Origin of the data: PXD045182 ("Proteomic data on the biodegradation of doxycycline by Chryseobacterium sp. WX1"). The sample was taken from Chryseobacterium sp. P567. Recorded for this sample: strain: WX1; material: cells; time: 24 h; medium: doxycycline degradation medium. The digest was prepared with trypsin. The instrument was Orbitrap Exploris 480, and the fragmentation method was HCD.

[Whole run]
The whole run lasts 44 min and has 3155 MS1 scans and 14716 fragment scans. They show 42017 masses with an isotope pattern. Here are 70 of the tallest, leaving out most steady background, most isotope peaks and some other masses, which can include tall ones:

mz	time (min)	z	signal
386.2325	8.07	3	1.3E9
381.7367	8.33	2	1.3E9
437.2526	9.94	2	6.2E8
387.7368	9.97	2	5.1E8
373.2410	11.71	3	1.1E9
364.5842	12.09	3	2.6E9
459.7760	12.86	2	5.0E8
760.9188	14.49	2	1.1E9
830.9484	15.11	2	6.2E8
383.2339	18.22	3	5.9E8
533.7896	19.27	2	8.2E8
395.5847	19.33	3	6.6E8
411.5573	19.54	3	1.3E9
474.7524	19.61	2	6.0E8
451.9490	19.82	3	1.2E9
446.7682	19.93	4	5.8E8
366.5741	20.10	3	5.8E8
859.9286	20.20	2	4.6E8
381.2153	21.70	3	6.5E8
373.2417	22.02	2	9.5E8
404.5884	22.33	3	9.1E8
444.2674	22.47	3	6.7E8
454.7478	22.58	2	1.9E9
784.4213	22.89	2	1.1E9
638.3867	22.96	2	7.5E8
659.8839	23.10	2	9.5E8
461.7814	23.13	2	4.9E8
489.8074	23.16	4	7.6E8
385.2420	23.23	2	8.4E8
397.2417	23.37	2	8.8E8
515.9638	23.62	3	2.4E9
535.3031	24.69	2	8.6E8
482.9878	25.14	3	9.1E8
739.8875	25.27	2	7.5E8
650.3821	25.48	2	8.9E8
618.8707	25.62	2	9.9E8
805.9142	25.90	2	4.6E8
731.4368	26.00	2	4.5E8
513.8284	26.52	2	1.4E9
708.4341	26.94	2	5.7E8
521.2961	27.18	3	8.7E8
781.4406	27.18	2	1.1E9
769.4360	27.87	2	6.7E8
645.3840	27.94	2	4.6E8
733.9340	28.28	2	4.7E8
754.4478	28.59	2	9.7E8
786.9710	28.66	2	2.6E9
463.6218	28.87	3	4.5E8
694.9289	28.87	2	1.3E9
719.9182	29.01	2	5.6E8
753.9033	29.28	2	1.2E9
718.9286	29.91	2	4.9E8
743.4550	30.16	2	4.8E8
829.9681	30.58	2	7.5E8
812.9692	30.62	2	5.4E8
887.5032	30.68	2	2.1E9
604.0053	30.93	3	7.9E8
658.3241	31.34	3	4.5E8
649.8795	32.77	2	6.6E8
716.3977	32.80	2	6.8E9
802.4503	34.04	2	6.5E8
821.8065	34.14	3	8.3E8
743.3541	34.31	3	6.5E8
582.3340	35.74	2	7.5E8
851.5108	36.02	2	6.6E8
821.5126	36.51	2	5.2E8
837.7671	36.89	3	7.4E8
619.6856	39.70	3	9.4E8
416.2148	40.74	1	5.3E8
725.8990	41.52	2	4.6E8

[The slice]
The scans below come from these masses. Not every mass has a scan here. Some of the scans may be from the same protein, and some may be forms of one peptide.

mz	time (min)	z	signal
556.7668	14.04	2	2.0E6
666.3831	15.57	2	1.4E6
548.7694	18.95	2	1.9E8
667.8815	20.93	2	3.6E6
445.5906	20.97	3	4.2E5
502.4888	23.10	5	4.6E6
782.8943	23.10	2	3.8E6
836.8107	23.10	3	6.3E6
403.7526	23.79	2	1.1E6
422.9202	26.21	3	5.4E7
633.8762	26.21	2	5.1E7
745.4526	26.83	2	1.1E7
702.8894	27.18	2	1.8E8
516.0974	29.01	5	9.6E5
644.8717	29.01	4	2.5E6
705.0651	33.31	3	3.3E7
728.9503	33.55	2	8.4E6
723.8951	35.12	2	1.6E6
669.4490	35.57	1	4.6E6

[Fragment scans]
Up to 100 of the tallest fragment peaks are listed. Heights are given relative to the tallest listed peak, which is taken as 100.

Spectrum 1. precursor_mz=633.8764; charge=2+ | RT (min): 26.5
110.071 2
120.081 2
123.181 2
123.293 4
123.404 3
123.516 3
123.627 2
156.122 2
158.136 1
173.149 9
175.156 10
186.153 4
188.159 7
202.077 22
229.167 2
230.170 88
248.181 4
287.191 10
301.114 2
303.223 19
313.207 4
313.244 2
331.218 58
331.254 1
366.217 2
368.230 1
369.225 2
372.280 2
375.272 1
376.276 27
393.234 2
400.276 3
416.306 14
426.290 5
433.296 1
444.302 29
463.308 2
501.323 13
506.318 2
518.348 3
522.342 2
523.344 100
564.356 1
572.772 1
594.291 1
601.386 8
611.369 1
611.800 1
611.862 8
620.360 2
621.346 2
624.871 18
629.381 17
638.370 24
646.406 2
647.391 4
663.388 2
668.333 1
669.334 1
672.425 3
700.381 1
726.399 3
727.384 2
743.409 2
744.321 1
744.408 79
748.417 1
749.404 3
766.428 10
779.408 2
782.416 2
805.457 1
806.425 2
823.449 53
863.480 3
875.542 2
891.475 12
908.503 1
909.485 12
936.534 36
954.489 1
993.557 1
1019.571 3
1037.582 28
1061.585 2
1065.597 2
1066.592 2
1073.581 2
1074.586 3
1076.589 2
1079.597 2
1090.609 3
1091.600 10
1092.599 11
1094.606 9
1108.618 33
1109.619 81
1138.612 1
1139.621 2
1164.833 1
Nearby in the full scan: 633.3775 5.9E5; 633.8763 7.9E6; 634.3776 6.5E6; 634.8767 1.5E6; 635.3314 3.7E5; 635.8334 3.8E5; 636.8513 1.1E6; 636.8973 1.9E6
Annotated peaks: 376.28 [y1 +K[+229.1629]]; 523.34 [y2 +F]; 638.37 [y3 +D]; 766.43 [y4 +Q]; 823.45 [y5 +G]; 936.53 [y6 +I]; 331.22 [b1 +[+229.1629]-T]; 444.30 [b2 +I]; 501.32 [b3 +G]; 629.38 [b4 +Q]; 744.41 [b5 +D]; 891.48 [b6 +F]; 506.32 [y2-NH3]; 620.36 [y3-H2O]; 621.35 [y3-NH3]; 748.42 [y4-H2O]; 749.40 [y4-NH3]; 806.43 [y5-NH3]; 426.29 [b2-H2O]; 611.37 [b4-H2O]; 726.40 [b5-H2O]; 727.38 [b5-NH3]; 303.22 [a1]; 416.31 [a2]; 601.39 [a4]; 863.48 [a6]; 624.87 [p-H2O^2]; 301.11 [internal-GQD]; 120.08 [imm(F)]; 230.17 [intact tag]
Best match: [+229.1629]-TIGQDFK[+229.1629] (confidence 0.99)

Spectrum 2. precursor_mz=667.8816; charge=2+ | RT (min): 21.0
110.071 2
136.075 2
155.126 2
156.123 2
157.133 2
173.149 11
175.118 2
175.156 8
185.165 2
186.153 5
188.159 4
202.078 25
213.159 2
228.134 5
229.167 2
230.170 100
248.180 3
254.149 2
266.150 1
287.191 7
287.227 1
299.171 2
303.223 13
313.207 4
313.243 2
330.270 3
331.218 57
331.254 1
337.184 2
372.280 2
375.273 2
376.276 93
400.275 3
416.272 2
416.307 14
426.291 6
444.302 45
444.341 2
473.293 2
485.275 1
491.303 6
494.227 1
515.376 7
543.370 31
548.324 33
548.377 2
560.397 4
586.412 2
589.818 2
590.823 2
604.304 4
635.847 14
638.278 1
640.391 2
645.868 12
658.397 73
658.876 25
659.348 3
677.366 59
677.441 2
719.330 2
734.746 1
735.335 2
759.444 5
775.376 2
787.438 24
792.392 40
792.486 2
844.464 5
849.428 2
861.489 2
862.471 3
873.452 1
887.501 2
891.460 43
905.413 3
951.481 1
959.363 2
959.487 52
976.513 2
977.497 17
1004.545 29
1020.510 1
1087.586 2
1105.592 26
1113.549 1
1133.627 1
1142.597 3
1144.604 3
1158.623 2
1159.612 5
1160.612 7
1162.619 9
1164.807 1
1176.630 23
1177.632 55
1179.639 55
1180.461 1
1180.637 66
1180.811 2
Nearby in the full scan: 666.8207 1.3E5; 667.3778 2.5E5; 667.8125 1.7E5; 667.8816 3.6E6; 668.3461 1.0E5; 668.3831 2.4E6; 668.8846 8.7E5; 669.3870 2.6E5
Annotated peaks: 376.28 [y1 +K[+229.1629]]; 491.30 [y2 +D]; 548.32 [y3 +G]; 677.37 [y4 +E]; 792.39 [y5 +D]; 891.46 [y6 +V]; 1004.55 [y7 +I]; 331.22 [b1 +[+229.1629]-T]; 444.30 [b2 +I]; 543.37 [b3 +V]; 658.40 [b4 +D]; 787.44 [b5 +E]; 844.46 [b6 +G]; 959.49 [b7 +D]; 473.29 [y2-H2O]; 873.45 [y6-H2O]; 426.29 [b2-H2O]; 640.39 [b4-H2O]; 303.22 [a1]; 416.31 [a2]; 515.38 [a3]; 759.44 [a5]; 658.88 [p-H2O^2]; 185.17 [internal-IV-CO]; 213.16 [internal-IV]; 230.17 [intact tag]
Best match: [+229.1629]-TIVDEGDK[+229.1629] (confidence 0.99)

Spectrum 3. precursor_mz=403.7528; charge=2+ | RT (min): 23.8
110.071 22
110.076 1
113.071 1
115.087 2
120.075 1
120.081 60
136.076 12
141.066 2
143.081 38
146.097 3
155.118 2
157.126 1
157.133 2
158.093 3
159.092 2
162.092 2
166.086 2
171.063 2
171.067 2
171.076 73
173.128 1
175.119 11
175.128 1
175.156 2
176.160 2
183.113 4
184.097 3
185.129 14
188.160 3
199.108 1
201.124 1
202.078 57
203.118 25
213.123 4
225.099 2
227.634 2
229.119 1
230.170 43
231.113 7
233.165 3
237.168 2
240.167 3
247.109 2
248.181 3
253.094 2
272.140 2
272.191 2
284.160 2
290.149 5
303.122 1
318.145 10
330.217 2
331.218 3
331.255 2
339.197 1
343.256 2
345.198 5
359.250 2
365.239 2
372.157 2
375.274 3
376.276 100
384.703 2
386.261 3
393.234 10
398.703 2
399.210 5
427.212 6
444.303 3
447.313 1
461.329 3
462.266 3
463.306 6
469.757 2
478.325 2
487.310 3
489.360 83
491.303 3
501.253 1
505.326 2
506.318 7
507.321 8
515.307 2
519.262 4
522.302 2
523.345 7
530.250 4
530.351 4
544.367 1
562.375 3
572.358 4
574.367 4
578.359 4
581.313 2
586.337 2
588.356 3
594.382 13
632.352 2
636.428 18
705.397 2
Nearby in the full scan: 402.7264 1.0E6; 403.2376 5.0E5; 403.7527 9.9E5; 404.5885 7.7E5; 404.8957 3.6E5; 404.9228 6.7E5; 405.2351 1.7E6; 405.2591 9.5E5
Annotated peaks: no assignments
Best match: not identified

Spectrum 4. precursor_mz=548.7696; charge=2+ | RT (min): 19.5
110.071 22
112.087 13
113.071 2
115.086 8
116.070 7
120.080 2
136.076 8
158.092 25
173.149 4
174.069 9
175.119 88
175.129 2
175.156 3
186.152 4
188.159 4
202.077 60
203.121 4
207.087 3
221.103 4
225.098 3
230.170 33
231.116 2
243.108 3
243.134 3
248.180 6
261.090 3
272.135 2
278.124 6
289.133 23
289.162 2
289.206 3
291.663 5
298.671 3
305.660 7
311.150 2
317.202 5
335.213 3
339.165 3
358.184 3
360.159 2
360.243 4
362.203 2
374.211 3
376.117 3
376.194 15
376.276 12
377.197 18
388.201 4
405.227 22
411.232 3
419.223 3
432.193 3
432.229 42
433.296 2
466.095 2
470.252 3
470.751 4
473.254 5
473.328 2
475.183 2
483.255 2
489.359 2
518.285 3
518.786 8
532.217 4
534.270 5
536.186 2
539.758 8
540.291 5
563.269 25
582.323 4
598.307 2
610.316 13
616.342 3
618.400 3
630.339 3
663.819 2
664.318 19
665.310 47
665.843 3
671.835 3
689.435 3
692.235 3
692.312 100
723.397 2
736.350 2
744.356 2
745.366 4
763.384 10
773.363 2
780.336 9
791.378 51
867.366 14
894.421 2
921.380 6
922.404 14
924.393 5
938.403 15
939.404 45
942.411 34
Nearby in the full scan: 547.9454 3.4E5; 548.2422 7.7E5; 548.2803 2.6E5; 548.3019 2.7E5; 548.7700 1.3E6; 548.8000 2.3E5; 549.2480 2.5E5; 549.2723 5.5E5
Annotated peaks: 175.12 [y1 +R]; 405.23 [y3 +VM]; 534.27 [y4 +E]; 665.31 [y5 +M]; 780.34 [y6 +D]; 317.20 [b1 +[+229.1629]-S]; 432.23 [b2 +D]; 563.27 [b3 +M]; 692.31 [b4 +E]; 791.38 [b5 +V]; 158.09 [y1-NH3]; 289.13 [y2-NH3]; 388.20 [y3-NH3]; 773.36 [b5-H2O]; 289.21 [a1]; 664.32 [a4]; 763.38 [a5]; 203.12 [internal-VM-CO]; 231.12 [internal-VM]; 261.09 [internal-ME]; 360.16 [internal-MEV]; 376.12 [internal-DME]; 475.18 [internal-DMEV]; 112.09 [imm(R-NH3)]; 230.17 [intact tag]
Best match: [+229.1629]-SDMEVMR (confidence 0.98)

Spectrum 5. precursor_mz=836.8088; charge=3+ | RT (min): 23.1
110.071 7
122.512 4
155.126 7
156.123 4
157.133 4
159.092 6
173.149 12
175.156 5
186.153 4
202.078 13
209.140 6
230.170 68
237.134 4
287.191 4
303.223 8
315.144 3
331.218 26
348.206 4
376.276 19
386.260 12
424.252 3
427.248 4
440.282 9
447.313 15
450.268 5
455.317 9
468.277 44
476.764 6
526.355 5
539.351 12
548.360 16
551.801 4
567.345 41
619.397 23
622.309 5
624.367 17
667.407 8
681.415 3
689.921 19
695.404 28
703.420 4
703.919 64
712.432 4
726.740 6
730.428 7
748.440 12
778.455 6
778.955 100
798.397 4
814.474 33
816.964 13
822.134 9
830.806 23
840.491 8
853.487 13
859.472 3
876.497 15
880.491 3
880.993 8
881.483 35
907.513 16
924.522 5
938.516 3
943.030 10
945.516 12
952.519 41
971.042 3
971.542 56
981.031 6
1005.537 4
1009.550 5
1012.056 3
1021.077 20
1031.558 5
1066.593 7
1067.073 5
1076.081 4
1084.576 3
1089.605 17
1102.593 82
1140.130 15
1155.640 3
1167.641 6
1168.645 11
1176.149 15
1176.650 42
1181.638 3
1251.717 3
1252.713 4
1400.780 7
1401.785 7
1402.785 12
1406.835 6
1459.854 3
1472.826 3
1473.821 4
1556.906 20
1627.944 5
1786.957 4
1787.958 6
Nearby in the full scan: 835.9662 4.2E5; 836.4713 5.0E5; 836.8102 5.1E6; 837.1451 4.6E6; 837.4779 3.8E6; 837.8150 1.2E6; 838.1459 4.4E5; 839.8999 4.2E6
Annotated peaks: 376.28 [y1 +K[+229.1629]]; 447.31 [y2 +A]; 548.36 [y3 +T]; 619.40 [y4 +A]; 748.44 [y5 +E]; 876.50 [y6 +Q]; 1005.54 [y7 +E]; 1102.59 [y8 +P]; 551.80 [y8^2]; 1459.85 [y9 +K[+229.1629]]; 730.43 [y9^2]; 1556.91 [y10 +P]; 778.96 [y10^2]; 1627.94 [y11 +A]; 814.47 [y11^2]; 907.51 [y12^2 +W]; 943.03 [y13^2 +A]; 971.54 [y14^2 +G]; 1021.08 [y15^2 +V]; 1089.61 [y16^2 +H]; 726.74 [y16^3]; 331.22 [b1 +[+229.1629]-T]; 468.28 [b2 +H]; 567.35 [b3 +V]; 624.37 [b4 +G]; 695.40 [b5 +A]; 348.21 [b5^2]; 881.48 [b6 +W]; 952.52 [b7 +A]; 476.76 [b7^2]; 1406.84 [b9 +PK[+229.1629]]; 703.92 [b9^2]; 816.96 [b11^2 +PE]; 880.99 [b12^2 +Q]; 945.52 [b13^2 +E]; 981.03 [b14^2 +A]; 1031.56 [b15^2 +T]; 1067.07 [b16^2 +A]; 859.47 [y6-NH3]; 1084.58 [y8-H2O]; 450.27 [b2-H2O]; 303.22 [a1]; 440.28 [a2]; 539.35 [a3]; 667.41 [a5]; 853.49 [a6]; 924.52 [a7]; 830.81 [p-H2O^3]; 209.14 [internal-HV-CO]; 237.13 [internal-HV]; 315.14 [internal-GAW]; 455.32 [internal-PK[+229.1629]]; 526.36 [internal-APK[+229.1629]]; 681.42 [internal-PK[+229.1629]PE]; 712.43 [internal-WAPK[+229.1629]]; 938.52 [internal-PK[+229.1629]PEQE]; 110.07 [imm(H)]; 159.09 [imm(W)]; 230.17 [intact tag]
Best match: [+229.1629]-THVGAWAPK[+229.1629]PEQEATAK[+229.1629] (confidence 0.99)

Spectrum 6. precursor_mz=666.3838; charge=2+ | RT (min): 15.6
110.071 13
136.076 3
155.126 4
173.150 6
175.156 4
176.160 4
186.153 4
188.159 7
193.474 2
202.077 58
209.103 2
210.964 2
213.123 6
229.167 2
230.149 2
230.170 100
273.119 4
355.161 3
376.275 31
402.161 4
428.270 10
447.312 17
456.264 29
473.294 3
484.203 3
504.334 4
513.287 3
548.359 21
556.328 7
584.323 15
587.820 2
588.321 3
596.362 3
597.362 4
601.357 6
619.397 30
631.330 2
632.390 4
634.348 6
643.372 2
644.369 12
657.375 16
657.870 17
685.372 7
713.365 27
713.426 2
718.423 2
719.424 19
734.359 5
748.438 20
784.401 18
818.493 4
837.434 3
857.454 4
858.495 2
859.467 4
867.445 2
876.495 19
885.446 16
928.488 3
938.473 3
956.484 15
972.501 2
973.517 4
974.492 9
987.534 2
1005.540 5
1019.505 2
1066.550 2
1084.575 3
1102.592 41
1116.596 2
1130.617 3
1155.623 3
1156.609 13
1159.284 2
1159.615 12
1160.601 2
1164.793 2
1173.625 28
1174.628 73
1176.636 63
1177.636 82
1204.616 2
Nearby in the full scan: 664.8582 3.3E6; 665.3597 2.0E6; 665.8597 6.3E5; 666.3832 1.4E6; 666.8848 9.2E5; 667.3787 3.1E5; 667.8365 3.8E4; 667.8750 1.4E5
Compared with scan 5, this peptide measures about 1176.65 Da lighter. The peaks in common include that scan's y1, y2, y3, y4, y5, y6 and y7.
Annotated peaks: 376.28 [y1 +K[+229.1629]]; 447.31 [y2 +A]; 548.36 [y3 +T]; 619.40 [y4 +A]; 748.44 [y5 +E]; 876.50 [y6 +Q]; 1005.54 [y7 +E]; 456.26 [b2 +[+229.1629]-PE]; 584.32 [b3 +Q]; 713.37 [b4 +E]; 784.40 [b5 +A]; 885.45 [b6 +T]; 956.48 [b7 +A]; 859.47 [y6-NH3]; 987.53 [y7-H2O]; 867.45 [b6-H2O]; 938.47 [b7-H2O]; 428.27 [a2]; 556.33 [a3]; 685.37 [a4]; 857.45 [a6]; 928.49 [a7]; 657.38 [p-H2O^2]; 657.87 [p-NH3^2]; 230.17 [intact tag]
Best match: [+229.1629]-PEQEATAK[+229.1629] (confidence 0.99)

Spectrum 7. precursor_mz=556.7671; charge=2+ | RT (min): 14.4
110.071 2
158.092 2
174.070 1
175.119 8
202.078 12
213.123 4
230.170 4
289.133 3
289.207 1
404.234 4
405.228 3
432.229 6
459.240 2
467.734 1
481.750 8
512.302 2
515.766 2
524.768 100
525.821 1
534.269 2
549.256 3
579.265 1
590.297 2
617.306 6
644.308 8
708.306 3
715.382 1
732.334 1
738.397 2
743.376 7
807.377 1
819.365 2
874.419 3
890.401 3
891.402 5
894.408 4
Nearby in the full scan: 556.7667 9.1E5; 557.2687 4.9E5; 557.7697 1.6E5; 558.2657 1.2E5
Against scan 4, this peptide measures about 16.00 Da heavier. Shared peaks include scan 4's b2, y1, y3 and y4. Moved by the same mass: that scan's b3 to 579.27, b4 to 708.31, b5 to 807.38.
Annotated peaks: 175.12 [y1 +R]; 405.23 [y3 +VM]; 534.27 [y4 +E]; 432.23 [b2 +[+229.1629]-SD]; 579.27 [b3 +M[+15.9949]]; 708.31 [b4 +E]; 807.38 [b5 +V]; 158.09 [y1-NH3]; 289.13 [y2-NH3]; 617.31 [y5-CH4SO]; 732.33 [y6-CH4SO]; 644.31 [b4-CH4SO]; 743.38 [b5-CH4SO]; 874.42 [b6-CH4SO]; 289.21 [a1]; 404.23 [a2]; 524.77 [p-CH4SO^2]; 230.17 [intact tag]
Best match: [+229.1629]-SDM[+15.9949]EVMR (confidence 0.99)

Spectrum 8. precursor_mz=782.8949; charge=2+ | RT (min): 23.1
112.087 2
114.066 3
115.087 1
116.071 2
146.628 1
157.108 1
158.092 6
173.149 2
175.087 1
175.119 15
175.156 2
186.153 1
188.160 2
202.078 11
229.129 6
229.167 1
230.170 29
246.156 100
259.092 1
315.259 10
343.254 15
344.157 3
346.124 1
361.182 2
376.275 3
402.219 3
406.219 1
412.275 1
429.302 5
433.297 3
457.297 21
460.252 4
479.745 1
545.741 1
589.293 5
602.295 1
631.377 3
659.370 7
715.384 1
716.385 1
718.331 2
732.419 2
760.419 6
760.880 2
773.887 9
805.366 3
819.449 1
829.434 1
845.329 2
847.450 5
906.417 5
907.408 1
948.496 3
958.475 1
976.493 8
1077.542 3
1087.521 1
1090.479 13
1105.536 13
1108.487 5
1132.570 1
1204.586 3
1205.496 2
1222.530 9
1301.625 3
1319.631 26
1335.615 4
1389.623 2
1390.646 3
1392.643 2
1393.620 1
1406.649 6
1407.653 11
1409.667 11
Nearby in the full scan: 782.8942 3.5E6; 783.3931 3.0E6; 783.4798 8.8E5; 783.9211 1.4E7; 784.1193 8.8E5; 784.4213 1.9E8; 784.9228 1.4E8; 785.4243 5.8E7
Annotated peaks: 175.12 [y1 +R]; 246.16 [y2 +A]; 361.18 [y3 +D]; 460.25 [y4 +V]; 589.29 [y5 +E]; 718.33 [y6 +E]; 805.37 [y7 +S]; 906.42 [y8 +T]; 1108.49 [y9 +W[+15.9949]]; 1222.53 [y10 +N]; 343.25 [b1 +[+229.1629]-L]; 457.30 [b2 +N]; 659.37 [b3 +W[+15.9949]]; 760.42 [b4 +T]; 847.45 [b5 +S]; 976.49 [b6 +E]; 1105.54 [b7 +E]; 1319.63 [b9 +VD]; 157.11 [y1-H2O]; 158.09 [y1-NH3]; 229.13 [y2-NH3]; 344.16 [y3-NH3]; 1090.48 [y9-H2O]; 545.74 [y9-H2O^2]; 1205.50 [y10-NH3]; 829.43 [b5-H2O]; 958.48 [b6-H2O]; 1087.52 [b7-H2O]; 1301.63 [b9-H2O]; 315.26 [a1]; 429.30 [a2]; 631.38 [a3]; 732.42 [a4]; 948.50 [a6]; 1077.54 [a7]; 773.89 [p-H2O^2]; 259.09 [internal-EE]; 346.12 [internal-SEE]; 112.09 [imm(R-NH3)]; 230.17 [intact tag]
Best match: [+229.1629]-LNW[+15.9949]TSEEVDAR (confidence 0.90)

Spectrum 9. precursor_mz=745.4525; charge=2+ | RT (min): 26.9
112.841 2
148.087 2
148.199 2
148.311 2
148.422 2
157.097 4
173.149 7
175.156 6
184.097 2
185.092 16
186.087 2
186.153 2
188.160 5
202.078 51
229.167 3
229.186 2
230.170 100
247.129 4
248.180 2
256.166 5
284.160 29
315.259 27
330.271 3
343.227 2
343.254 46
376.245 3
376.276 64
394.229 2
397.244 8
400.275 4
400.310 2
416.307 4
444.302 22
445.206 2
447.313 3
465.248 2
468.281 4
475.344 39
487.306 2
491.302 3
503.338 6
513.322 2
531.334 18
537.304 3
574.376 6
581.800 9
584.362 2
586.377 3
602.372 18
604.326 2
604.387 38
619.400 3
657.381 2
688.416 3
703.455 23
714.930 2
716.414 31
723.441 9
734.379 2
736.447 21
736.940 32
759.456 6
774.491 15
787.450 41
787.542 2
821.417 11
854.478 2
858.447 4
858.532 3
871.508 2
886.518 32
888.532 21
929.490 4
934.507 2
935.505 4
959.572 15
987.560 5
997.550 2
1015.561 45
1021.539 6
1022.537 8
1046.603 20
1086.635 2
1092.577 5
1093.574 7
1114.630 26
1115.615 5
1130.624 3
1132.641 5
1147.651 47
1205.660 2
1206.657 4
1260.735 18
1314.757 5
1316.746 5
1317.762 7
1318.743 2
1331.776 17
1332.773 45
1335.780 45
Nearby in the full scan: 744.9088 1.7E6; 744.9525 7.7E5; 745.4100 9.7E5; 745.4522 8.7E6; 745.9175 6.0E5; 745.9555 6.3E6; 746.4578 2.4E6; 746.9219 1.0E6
Annotated peaks: 376.28 [y1 +K[+229.1629]]; 475.34 [y2 +V]; 604.39 [y3 +E]; 703.46 [y4 +V]; 774.49 [y5 +A]; 888.53 [y6 +N]; 959.57 [y7 +A]; 1046.60 [y8 +S]; 1147.65 [y9 +T]; 343.25 [b1 +[+229.1629]-L]; 444.30 [b2 +T]; 531.33 [b3 +S]; 602.37 [b4 +A]; 716.41 [b5 +N]; 787.45 [b6 +A]; 886.52 [b7 +V]; 1015.56 [b8 +E]; 1114.63 [b9 +V]; 586.38 [y3-H2O]; 871.51 [y6-NH3]; 1130.62 [y9-NH3]; 513.32 [b3-H2O]; 584.36 [b4-H2O]; 997.55 [b8-H2O]; 315.26 [a1]; 416.31 [a2]; 503.34 [a3]; 574.38 [a4]; 688.42 [a5]; 759.46 [a6]; 987.56 [a8]; 1086.64 [a9]; 736.45 [p-H2O^2]; 736.94 [p-NH3^2]; 186.09 [internal-AN]; 230.17 [intact tag]
Best match: [+229.1629]-LTSANAVEVK[+229.1629] (confidence 0.99)

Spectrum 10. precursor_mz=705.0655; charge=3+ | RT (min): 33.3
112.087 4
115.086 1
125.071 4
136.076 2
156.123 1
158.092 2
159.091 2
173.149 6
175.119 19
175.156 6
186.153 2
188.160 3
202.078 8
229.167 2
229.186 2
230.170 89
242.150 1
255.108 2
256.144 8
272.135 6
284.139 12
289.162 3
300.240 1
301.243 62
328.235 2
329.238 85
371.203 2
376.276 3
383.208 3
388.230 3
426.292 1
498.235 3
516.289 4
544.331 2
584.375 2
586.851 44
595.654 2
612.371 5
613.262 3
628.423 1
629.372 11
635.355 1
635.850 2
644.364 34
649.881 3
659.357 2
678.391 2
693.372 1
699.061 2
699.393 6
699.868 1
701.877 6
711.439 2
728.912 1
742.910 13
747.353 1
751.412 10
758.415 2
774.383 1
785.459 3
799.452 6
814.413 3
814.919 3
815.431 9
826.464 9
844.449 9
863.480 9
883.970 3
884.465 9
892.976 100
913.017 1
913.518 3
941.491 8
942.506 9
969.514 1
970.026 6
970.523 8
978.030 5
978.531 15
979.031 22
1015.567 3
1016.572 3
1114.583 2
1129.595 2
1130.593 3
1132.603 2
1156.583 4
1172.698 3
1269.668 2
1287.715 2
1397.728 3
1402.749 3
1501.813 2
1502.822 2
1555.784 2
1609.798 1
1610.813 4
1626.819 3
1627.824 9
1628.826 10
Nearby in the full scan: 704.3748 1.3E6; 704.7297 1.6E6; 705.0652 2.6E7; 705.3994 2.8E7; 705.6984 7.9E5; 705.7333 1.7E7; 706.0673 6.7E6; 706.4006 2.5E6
Annotated peaks: 175.12 [y1 +R]; 289.16 [y2 +N]; 388.23 [y3 +V]; 516.29 [y4 +Q]; 629.37 [y5 +I]; 758.42 [y6 +E]; 815.43 [y7 +G]; 1172.70 [y8 +K[+229.1629]]; 586.85 [y8^2]; 1287.72 [y9 +D]; 644.36 [y9^2]; 1402.75 [y10 +D]; 701.88 [y10^2]; 1501.81 [y11 +V]; 751.41 [y11^2]; 844.45 [y12^2 +W]; 892.98 [y13^2 +P]; 595.65 [y13^3]; 329.24 [b1 +[+229.1629]-V]; 426.29 [b2 +P]; 612.37 [b3 +W]; 711.44 [b4 +V]; 826.46 [b5 +D]; 941.49 [b6 +D]; 649.88 [b7^2 +K[+229.1629]]; 678.39 [b8^2 +G]; 742.91 [b9^2 +E]; 799.45 [b10^2 +I]; 863.48 [b11^2 +Q]; 913.02 [b12^2 +V]; 158.09 [y1-NH3]; 272.14 [y2-NH3]; 371.20 [y3-NH3]; 635.36 [y9-H2O^2]; 635.85 [y9-NH3^2]; 883.97 [y13-H2O^2]; 884.47 [y13-NH3^2]; 301.24 [a1]; 584.38 [a3]; 699.06 [p-H2O^3]; 699.39 [p-NH3^3]; 242.15 [internal-IQ]; 256.14 [internal-PW-CO]; 284.14 [internal-PW]; 383.21 [internal-PWV]; 498.24 [internal-PWVD]; 544.33 [internal-K[+229.1629]GE]; 613.26 [internal-PWVDD]; 659.36 [internal-DK[+229.1629]GE]; 970.52 [internal-PWVDDK[+229.1629]]; 112.09 [imm(R-NH3)]; 159.09 [imm(W)]; 230.17 [intact tag]; 1502.82 [y11 iso1]
Best match: [+229.1629]-VPWVDDK[+229.1629]GEIQVNR (confidence 0.99)

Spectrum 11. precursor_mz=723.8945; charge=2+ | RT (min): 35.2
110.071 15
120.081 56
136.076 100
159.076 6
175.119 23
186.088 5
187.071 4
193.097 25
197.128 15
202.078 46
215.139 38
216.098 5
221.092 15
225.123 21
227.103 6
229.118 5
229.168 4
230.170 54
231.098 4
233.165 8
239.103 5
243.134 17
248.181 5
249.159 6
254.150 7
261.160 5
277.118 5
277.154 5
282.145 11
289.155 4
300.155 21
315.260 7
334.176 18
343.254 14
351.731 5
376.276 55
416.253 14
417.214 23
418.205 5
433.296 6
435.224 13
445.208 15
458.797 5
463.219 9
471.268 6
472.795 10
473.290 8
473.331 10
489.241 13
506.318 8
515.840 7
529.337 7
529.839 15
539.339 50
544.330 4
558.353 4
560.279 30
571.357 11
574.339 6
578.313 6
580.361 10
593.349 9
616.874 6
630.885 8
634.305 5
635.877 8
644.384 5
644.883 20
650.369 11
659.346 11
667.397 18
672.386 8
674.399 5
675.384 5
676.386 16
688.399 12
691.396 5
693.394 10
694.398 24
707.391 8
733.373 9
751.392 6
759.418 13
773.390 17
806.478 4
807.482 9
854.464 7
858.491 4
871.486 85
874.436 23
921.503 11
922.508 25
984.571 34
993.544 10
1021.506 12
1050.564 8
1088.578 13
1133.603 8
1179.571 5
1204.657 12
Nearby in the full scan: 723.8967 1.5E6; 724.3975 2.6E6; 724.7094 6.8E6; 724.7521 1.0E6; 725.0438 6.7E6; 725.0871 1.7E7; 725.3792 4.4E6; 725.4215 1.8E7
Annotated peaks: 376.28 [y1 +K[+229.1629]]; 539.34 [y2 +Y]; 667.40 [y3 +Q]; 871.49 [y5 +FG]; 984.57 [y6 +L]; 1204.66 [y8 +GY]; 243.13 [b2 +EI]; 300.16 [b3 +G]; 463.22 [b4 +Y]; 650.37 [y3-NH3]; 707.39 [y4-NH3]; 854.46 [y5-NH3]; 225.12 [b2-H2O]; 282.15 [b3-H2O]; 445.21 [b4-H2O]; 215.14 [a2]; 435.22 [a4]; 334.18 [internal-IGY]; 120.08 [imm(F)]; 136.08 [imm(Y)]; 230.17 [intact tag]
Best match: EIGYLFGQYK[+229.1629] (confidence 0.99)

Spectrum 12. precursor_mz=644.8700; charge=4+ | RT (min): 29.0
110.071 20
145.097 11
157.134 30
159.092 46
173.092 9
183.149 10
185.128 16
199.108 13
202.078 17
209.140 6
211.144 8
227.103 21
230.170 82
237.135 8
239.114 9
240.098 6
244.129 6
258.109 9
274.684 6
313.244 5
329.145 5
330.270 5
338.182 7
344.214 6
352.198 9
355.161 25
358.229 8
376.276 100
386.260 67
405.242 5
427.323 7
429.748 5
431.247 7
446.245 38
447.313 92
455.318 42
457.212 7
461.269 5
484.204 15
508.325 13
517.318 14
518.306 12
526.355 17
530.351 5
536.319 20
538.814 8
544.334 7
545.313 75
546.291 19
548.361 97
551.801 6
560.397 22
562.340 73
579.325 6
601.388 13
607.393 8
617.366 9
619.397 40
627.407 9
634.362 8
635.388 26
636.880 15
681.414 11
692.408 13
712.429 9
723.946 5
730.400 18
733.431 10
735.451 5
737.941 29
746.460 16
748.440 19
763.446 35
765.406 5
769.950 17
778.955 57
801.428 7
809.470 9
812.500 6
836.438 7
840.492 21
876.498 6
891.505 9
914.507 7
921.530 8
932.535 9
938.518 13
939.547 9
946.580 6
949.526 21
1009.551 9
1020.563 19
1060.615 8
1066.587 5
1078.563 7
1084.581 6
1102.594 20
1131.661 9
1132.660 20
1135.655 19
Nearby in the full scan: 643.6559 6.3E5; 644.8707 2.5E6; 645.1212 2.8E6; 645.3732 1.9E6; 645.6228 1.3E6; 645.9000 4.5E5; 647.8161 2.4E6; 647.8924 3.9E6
Relative to scan 5, the neutral mass is about 68.05 Da heavier. Recurring here: scan 5's y2, y3, y4, y5, y6, y8, y8^2 and y10^2. Moved by the same mass: that scan's b2 to 536.32 (b5 here), b3 to 635.39 (b6 here), b4 to 692.41 (b7 here), b5 to 763.45 (b8 here), b6 to 949.53 (b9 here).
Annotated peaks: 376.28 [y1 +K[+229.1629]]; 447.31 [y2 +A]; 548.36 [y3 +T]; 274.68 [y3^2]; 619.40 [y4 +A]; 748.44 [y5 +E]; 876.50 [y6 +Q]; 1102.59 [y8 +PE]; 551.80 [y8^2]; 778.96 [y10^2 +PK[+229.1629]]; 185.13 [b2 +AL]; 536.32 [b5 +LTH]; 635.39 [b6 +V]; 692.41 [b7 +G]; 763.45 [b8 +A]; 949.53 [b9 +W]; 1020.56 [b10 +A]; 737.94 [b12^2 +PK[+229.1629]]; 530.35 [y3-H2O]; 601.39 [y4-H2O]; 429.75 [y6-H2O^2]; 1084.58 [y8-H2O]; 769.95 [y10-H2O^2]; 518.31 [b5-H2O]; 157.13 [a2]; 508.33 [a5]; 607.39 [a6]; 735.45 [a8]; 921.53 [a9]; 145.10 [internal-AT-CO]; 173.09 [internal-AT]; 199.11 [internal-PE-CO]; 209.14 [internal-HV-CO]; 227.10 [internal-PE]; 237.14 [internal-HV]; 239.11 [internal-TH]; 240.10 [internal-EQ-H2O]; 244.13 [internal-ATA]; 258.11 [internal-EQ]; 329.15 [internal-QEA]; 338.18 [internal-THV]; 352.20 [internal-LTH]; 355.16 [internal-PEQ]; 427.32 [internal-PK[+229.1629]-CO]; 455.32 [internal-PK[+229.1629]]; 484.20 [internal-PEQE]; 526.36 [internal-APK[+229.1629]]; 681.41 [internal-PK[+229.1629]PE]; 809.47 [internal-PK[+229.1629]PEQ]; 938.52 [internal-PK[+229.1629]PEQE]; 110.07 [imm(H)]; 159.09 [imm(W)]; 230.17 [intact tag]
Best match: ALLTHVGAWAPK[+229.1629]PEQEATAK[+229.1629] (confidence 0.99)

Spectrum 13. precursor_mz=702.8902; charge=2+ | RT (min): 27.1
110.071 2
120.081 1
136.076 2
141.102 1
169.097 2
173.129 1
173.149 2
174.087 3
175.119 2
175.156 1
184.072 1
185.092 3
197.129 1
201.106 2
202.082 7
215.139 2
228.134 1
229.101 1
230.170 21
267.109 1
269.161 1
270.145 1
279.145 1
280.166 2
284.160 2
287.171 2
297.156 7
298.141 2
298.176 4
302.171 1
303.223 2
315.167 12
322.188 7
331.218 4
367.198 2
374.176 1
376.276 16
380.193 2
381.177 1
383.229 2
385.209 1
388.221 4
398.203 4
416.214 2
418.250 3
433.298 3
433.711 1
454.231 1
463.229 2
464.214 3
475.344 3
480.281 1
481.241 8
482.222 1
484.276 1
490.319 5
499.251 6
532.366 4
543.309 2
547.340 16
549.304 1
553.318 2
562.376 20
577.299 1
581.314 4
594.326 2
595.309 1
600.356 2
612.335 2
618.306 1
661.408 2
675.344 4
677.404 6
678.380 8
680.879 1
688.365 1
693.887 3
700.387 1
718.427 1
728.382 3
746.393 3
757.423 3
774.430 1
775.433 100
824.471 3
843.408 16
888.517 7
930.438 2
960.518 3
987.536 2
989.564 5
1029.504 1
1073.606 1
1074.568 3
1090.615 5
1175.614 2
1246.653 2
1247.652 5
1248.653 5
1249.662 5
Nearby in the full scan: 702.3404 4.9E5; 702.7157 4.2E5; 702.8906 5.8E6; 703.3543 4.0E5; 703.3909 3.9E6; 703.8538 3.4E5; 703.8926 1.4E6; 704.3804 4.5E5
Annotated peaks: 376.28 [y1 +K[+229.1629]]; 433.30 [y2 +G]; 490.32 [y3 +G]; 547.34 [y4 +G]; 678.38 [y5 +M]; 775.43 [y6 +P]; 388.22 [y6^2]; 888.52 [y7 +L]; 989.56 [y8 +T]; 1090.62 [y9 +T]; 202.08 [b2 +NS]; 315.17 [b3 +L]; 416.21 [b4 +T]; 1029.50 [b11]; 184.07 [b2-H2O]; 297.16 [b3-H2O]; 298.14 [b3-NH3]; 398.20 [b4-H2O]; 499.25 [b5-H2O]; 612.34 [b6-H2O]; 174.09 [a2]; 287.17 [a3]; 693.89 [p-H2O^2]; 197.13 [internal-LT-H2O]; 201.11 [internal-PM-CO]; 215.14 [internal-LT]; 229.10 [internal-PM]; 284.16 [internal-SLT-H2O]; 302.17 [internal-SLT]; 230.17 [intact tag]
Best match: NSLTTLPMGGGK[+229.1629] (confidence 0.99)

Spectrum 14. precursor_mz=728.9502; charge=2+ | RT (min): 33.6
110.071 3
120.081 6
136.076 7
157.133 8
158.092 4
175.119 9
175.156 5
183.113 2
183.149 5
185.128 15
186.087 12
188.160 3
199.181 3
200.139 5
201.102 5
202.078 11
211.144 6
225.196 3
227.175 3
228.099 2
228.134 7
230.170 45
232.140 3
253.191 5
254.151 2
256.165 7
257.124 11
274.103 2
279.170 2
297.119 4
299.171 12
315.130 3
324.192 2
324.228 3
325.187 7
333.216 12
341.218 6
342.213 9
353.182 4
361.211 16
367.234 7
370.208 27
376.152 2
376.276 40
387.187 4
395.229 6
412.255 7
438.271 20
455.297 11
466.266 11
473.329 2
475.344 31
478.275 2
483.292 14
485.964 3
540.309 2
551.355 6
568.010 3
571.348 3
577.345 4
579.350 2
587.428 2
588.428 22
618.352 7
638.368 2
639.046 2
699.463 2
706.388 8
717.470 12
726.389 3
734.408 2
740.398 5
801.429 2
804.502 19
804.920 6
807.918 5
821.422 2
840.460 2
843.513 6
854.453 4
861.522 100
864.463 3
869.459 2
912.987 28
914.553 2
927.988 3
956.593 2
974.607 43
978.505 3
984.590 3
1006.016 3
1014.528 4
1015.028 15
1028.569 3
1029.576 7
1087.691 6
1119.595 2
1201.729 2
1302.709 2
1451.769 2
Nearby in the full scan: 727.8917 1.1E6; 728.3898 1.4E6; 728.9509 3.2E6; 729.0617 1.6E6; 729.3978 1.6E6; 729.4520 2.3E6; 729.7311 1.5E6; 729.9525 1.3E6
Annotated peaks: 376.28 [y1 +K[+229.1629]]; 475.34 [y2 +V]; 588.43 [y3 +I]; 717.47 [y4 +E]; 804.50 [y5 +S]; 861.52 [y6 +G]; 974.61 [y7 +I]; 1087.69 [y8 +L]; 1201.73 [y9 +N]; 185.13 [b2 +LA]; 256.17 [b3 +A]; 370.21 [b4 +N]; 483.29 [b5 +L]; 699.46 [y4-H2O]; 843.51 [y6-H2O]; 956.59 [y7-H2O]; 353.18 [b4-NH3]; 466.27 [b5-NH3]; 579.35 [b6-NH3]; 157.13 [a2]; 342.21 [a4]; 455.30 [a5]; 158.09 [internal-AN-CO]; 186.09 [internal-AN]; 199.18 [internal-LI-CO]; 200.14 [internal-NL-CO]; 227.18 [internal-LI]; 228.13 [internal-NL]; 257.12 [internal-AAN]; 274.10 [internal-GSE]; 299.17 [internal-ANL]; 341.22 [internal-NLI]; 387.19 [internal-IGSE]; 412.26 [internal-ANLI]; 230.17 [intact tag]
Best match: LAANLIGSEIVK[+229.1629] (confidence 0.99)

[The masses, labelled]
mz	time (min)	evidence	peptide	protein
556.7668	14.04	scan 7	[+229.1629]-SDM[+15.9949]EVMR	Glutamate dehydrogenase (A0A411DRP5)
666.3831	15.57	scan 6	[+229.1629]-PEQEATAK[+229.1629]	Aminotransferase class I/II-fold pyridoxal phosphate-dependent enzyme (A0A411DN26)
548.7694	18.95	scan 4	[+229.1629]-SDMEVMR	Glutamate dehydrogenase (A0A411DRP5)
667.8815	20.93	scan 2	[+229.1629]-TIVDEGDK[+229.1629]	Aminotransferase class I/II-fold pyridoxal phosphate-dependent enzyme (A0A411DN26)
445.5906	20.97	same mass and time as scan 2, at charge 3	[+229.1629]-TIVDEGDK[+229.1629]	Aminotransferase class I/II-fold pyridoxal phosphate-dependent enzyme (A0A411DN26)
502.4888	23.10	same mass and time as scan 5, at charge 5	[+229.1629]-THVGAWAPK[+229.1629]PEQEATAK[+229.1629]	Aminotransferase class I/II-fold pyridoxal phosphate-dependent enzyme (A0A411DN26)
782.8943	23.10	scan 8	[+229.1629]-LNW[+15.9949]TSEEVDAR	Glutamate dehydrogenase (A0A411DRP5)
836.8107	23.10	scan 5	[+229.1629]-THVGAWAPK[+229.1629]PEQEATAK[+229.1629]	Aminotransferase class I/II-fold pyridoxal phosphate-dependent enzyme (A0A411DN26)
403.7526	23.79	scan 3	unassigned	-
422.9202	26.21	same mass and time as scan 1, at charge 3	[+229.1629]-TIGQDFK[+229.1629]	Glutamate dehydrogenase (A0A411DRP5)
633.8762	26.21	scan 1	[+229.1629]-TIGQDFK[+229.1629]	Glutamate dehydrogenase (A0A411DRP5)
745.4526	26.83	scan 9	[+229.1629]-LTSANAVEVK[+229.1629]	Aminotransferase class I/II-fold pyridoxal phosphate-dependent enzyme (A0A411DN26)
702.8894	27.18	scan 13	NSLTTLPMGGGK[+229.1629]	Glutamate dehydrogenase (A0A411DRP5)
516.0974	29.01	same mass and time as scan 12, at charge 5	ALLTHVGAWAPK[+229.1629]PEQEATAK[+229.1629]	Aminotransferase class I/II-fold pyridoxal phosphate-dependent enzyme (A0A411DN26)
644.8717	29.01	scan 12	ALLTHVGAWAPK[+229.1629]PEQEATAK[+229.1629]	Aminotransferase class I/II-fold pyridoxal phosphate-dependent enzyme (A0A411DN26)
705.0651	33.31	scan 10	[+229.1629]-VPWVDDK[+229.1629]GEIQVNR	Glutamate dehydrogenase (A0A411DRP5)
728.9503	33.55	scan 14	LAANLIGSEIVK[+229.1629]	Aminotransferase class I/II-fold pyridoxal phosphate-dependent enzyme (A0A411DN26)
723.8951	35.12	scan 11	EIGYLFGQYK[+229.1629]	Glutamate dehydrogenase (A0A411DRP5)
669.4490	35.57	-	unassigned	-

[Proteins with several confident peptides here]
- Scans 1, 4, 7, 8, 10, 11 and 13: 6 peptides of Glutamate dehydrogenase (EU348_18330, A0A411DRP5, Chryseobacterium indologenes). These scans cover residues 68-81, 120-131, 142-148, 178-187, 228-234 and 395-405 of its 452 residues.
- Scans 2, 5, 6, 9, 12 and 14: 6 peptides of Aminotransferase class I/II-fold pyridoxal phosphate-dependent enzyme (EU348_11375, A0A411DN26, Chryseobacterium indologenes). These scans cover residues 6-17, 112-119, 135-144 and 270-289 of its 417 residues.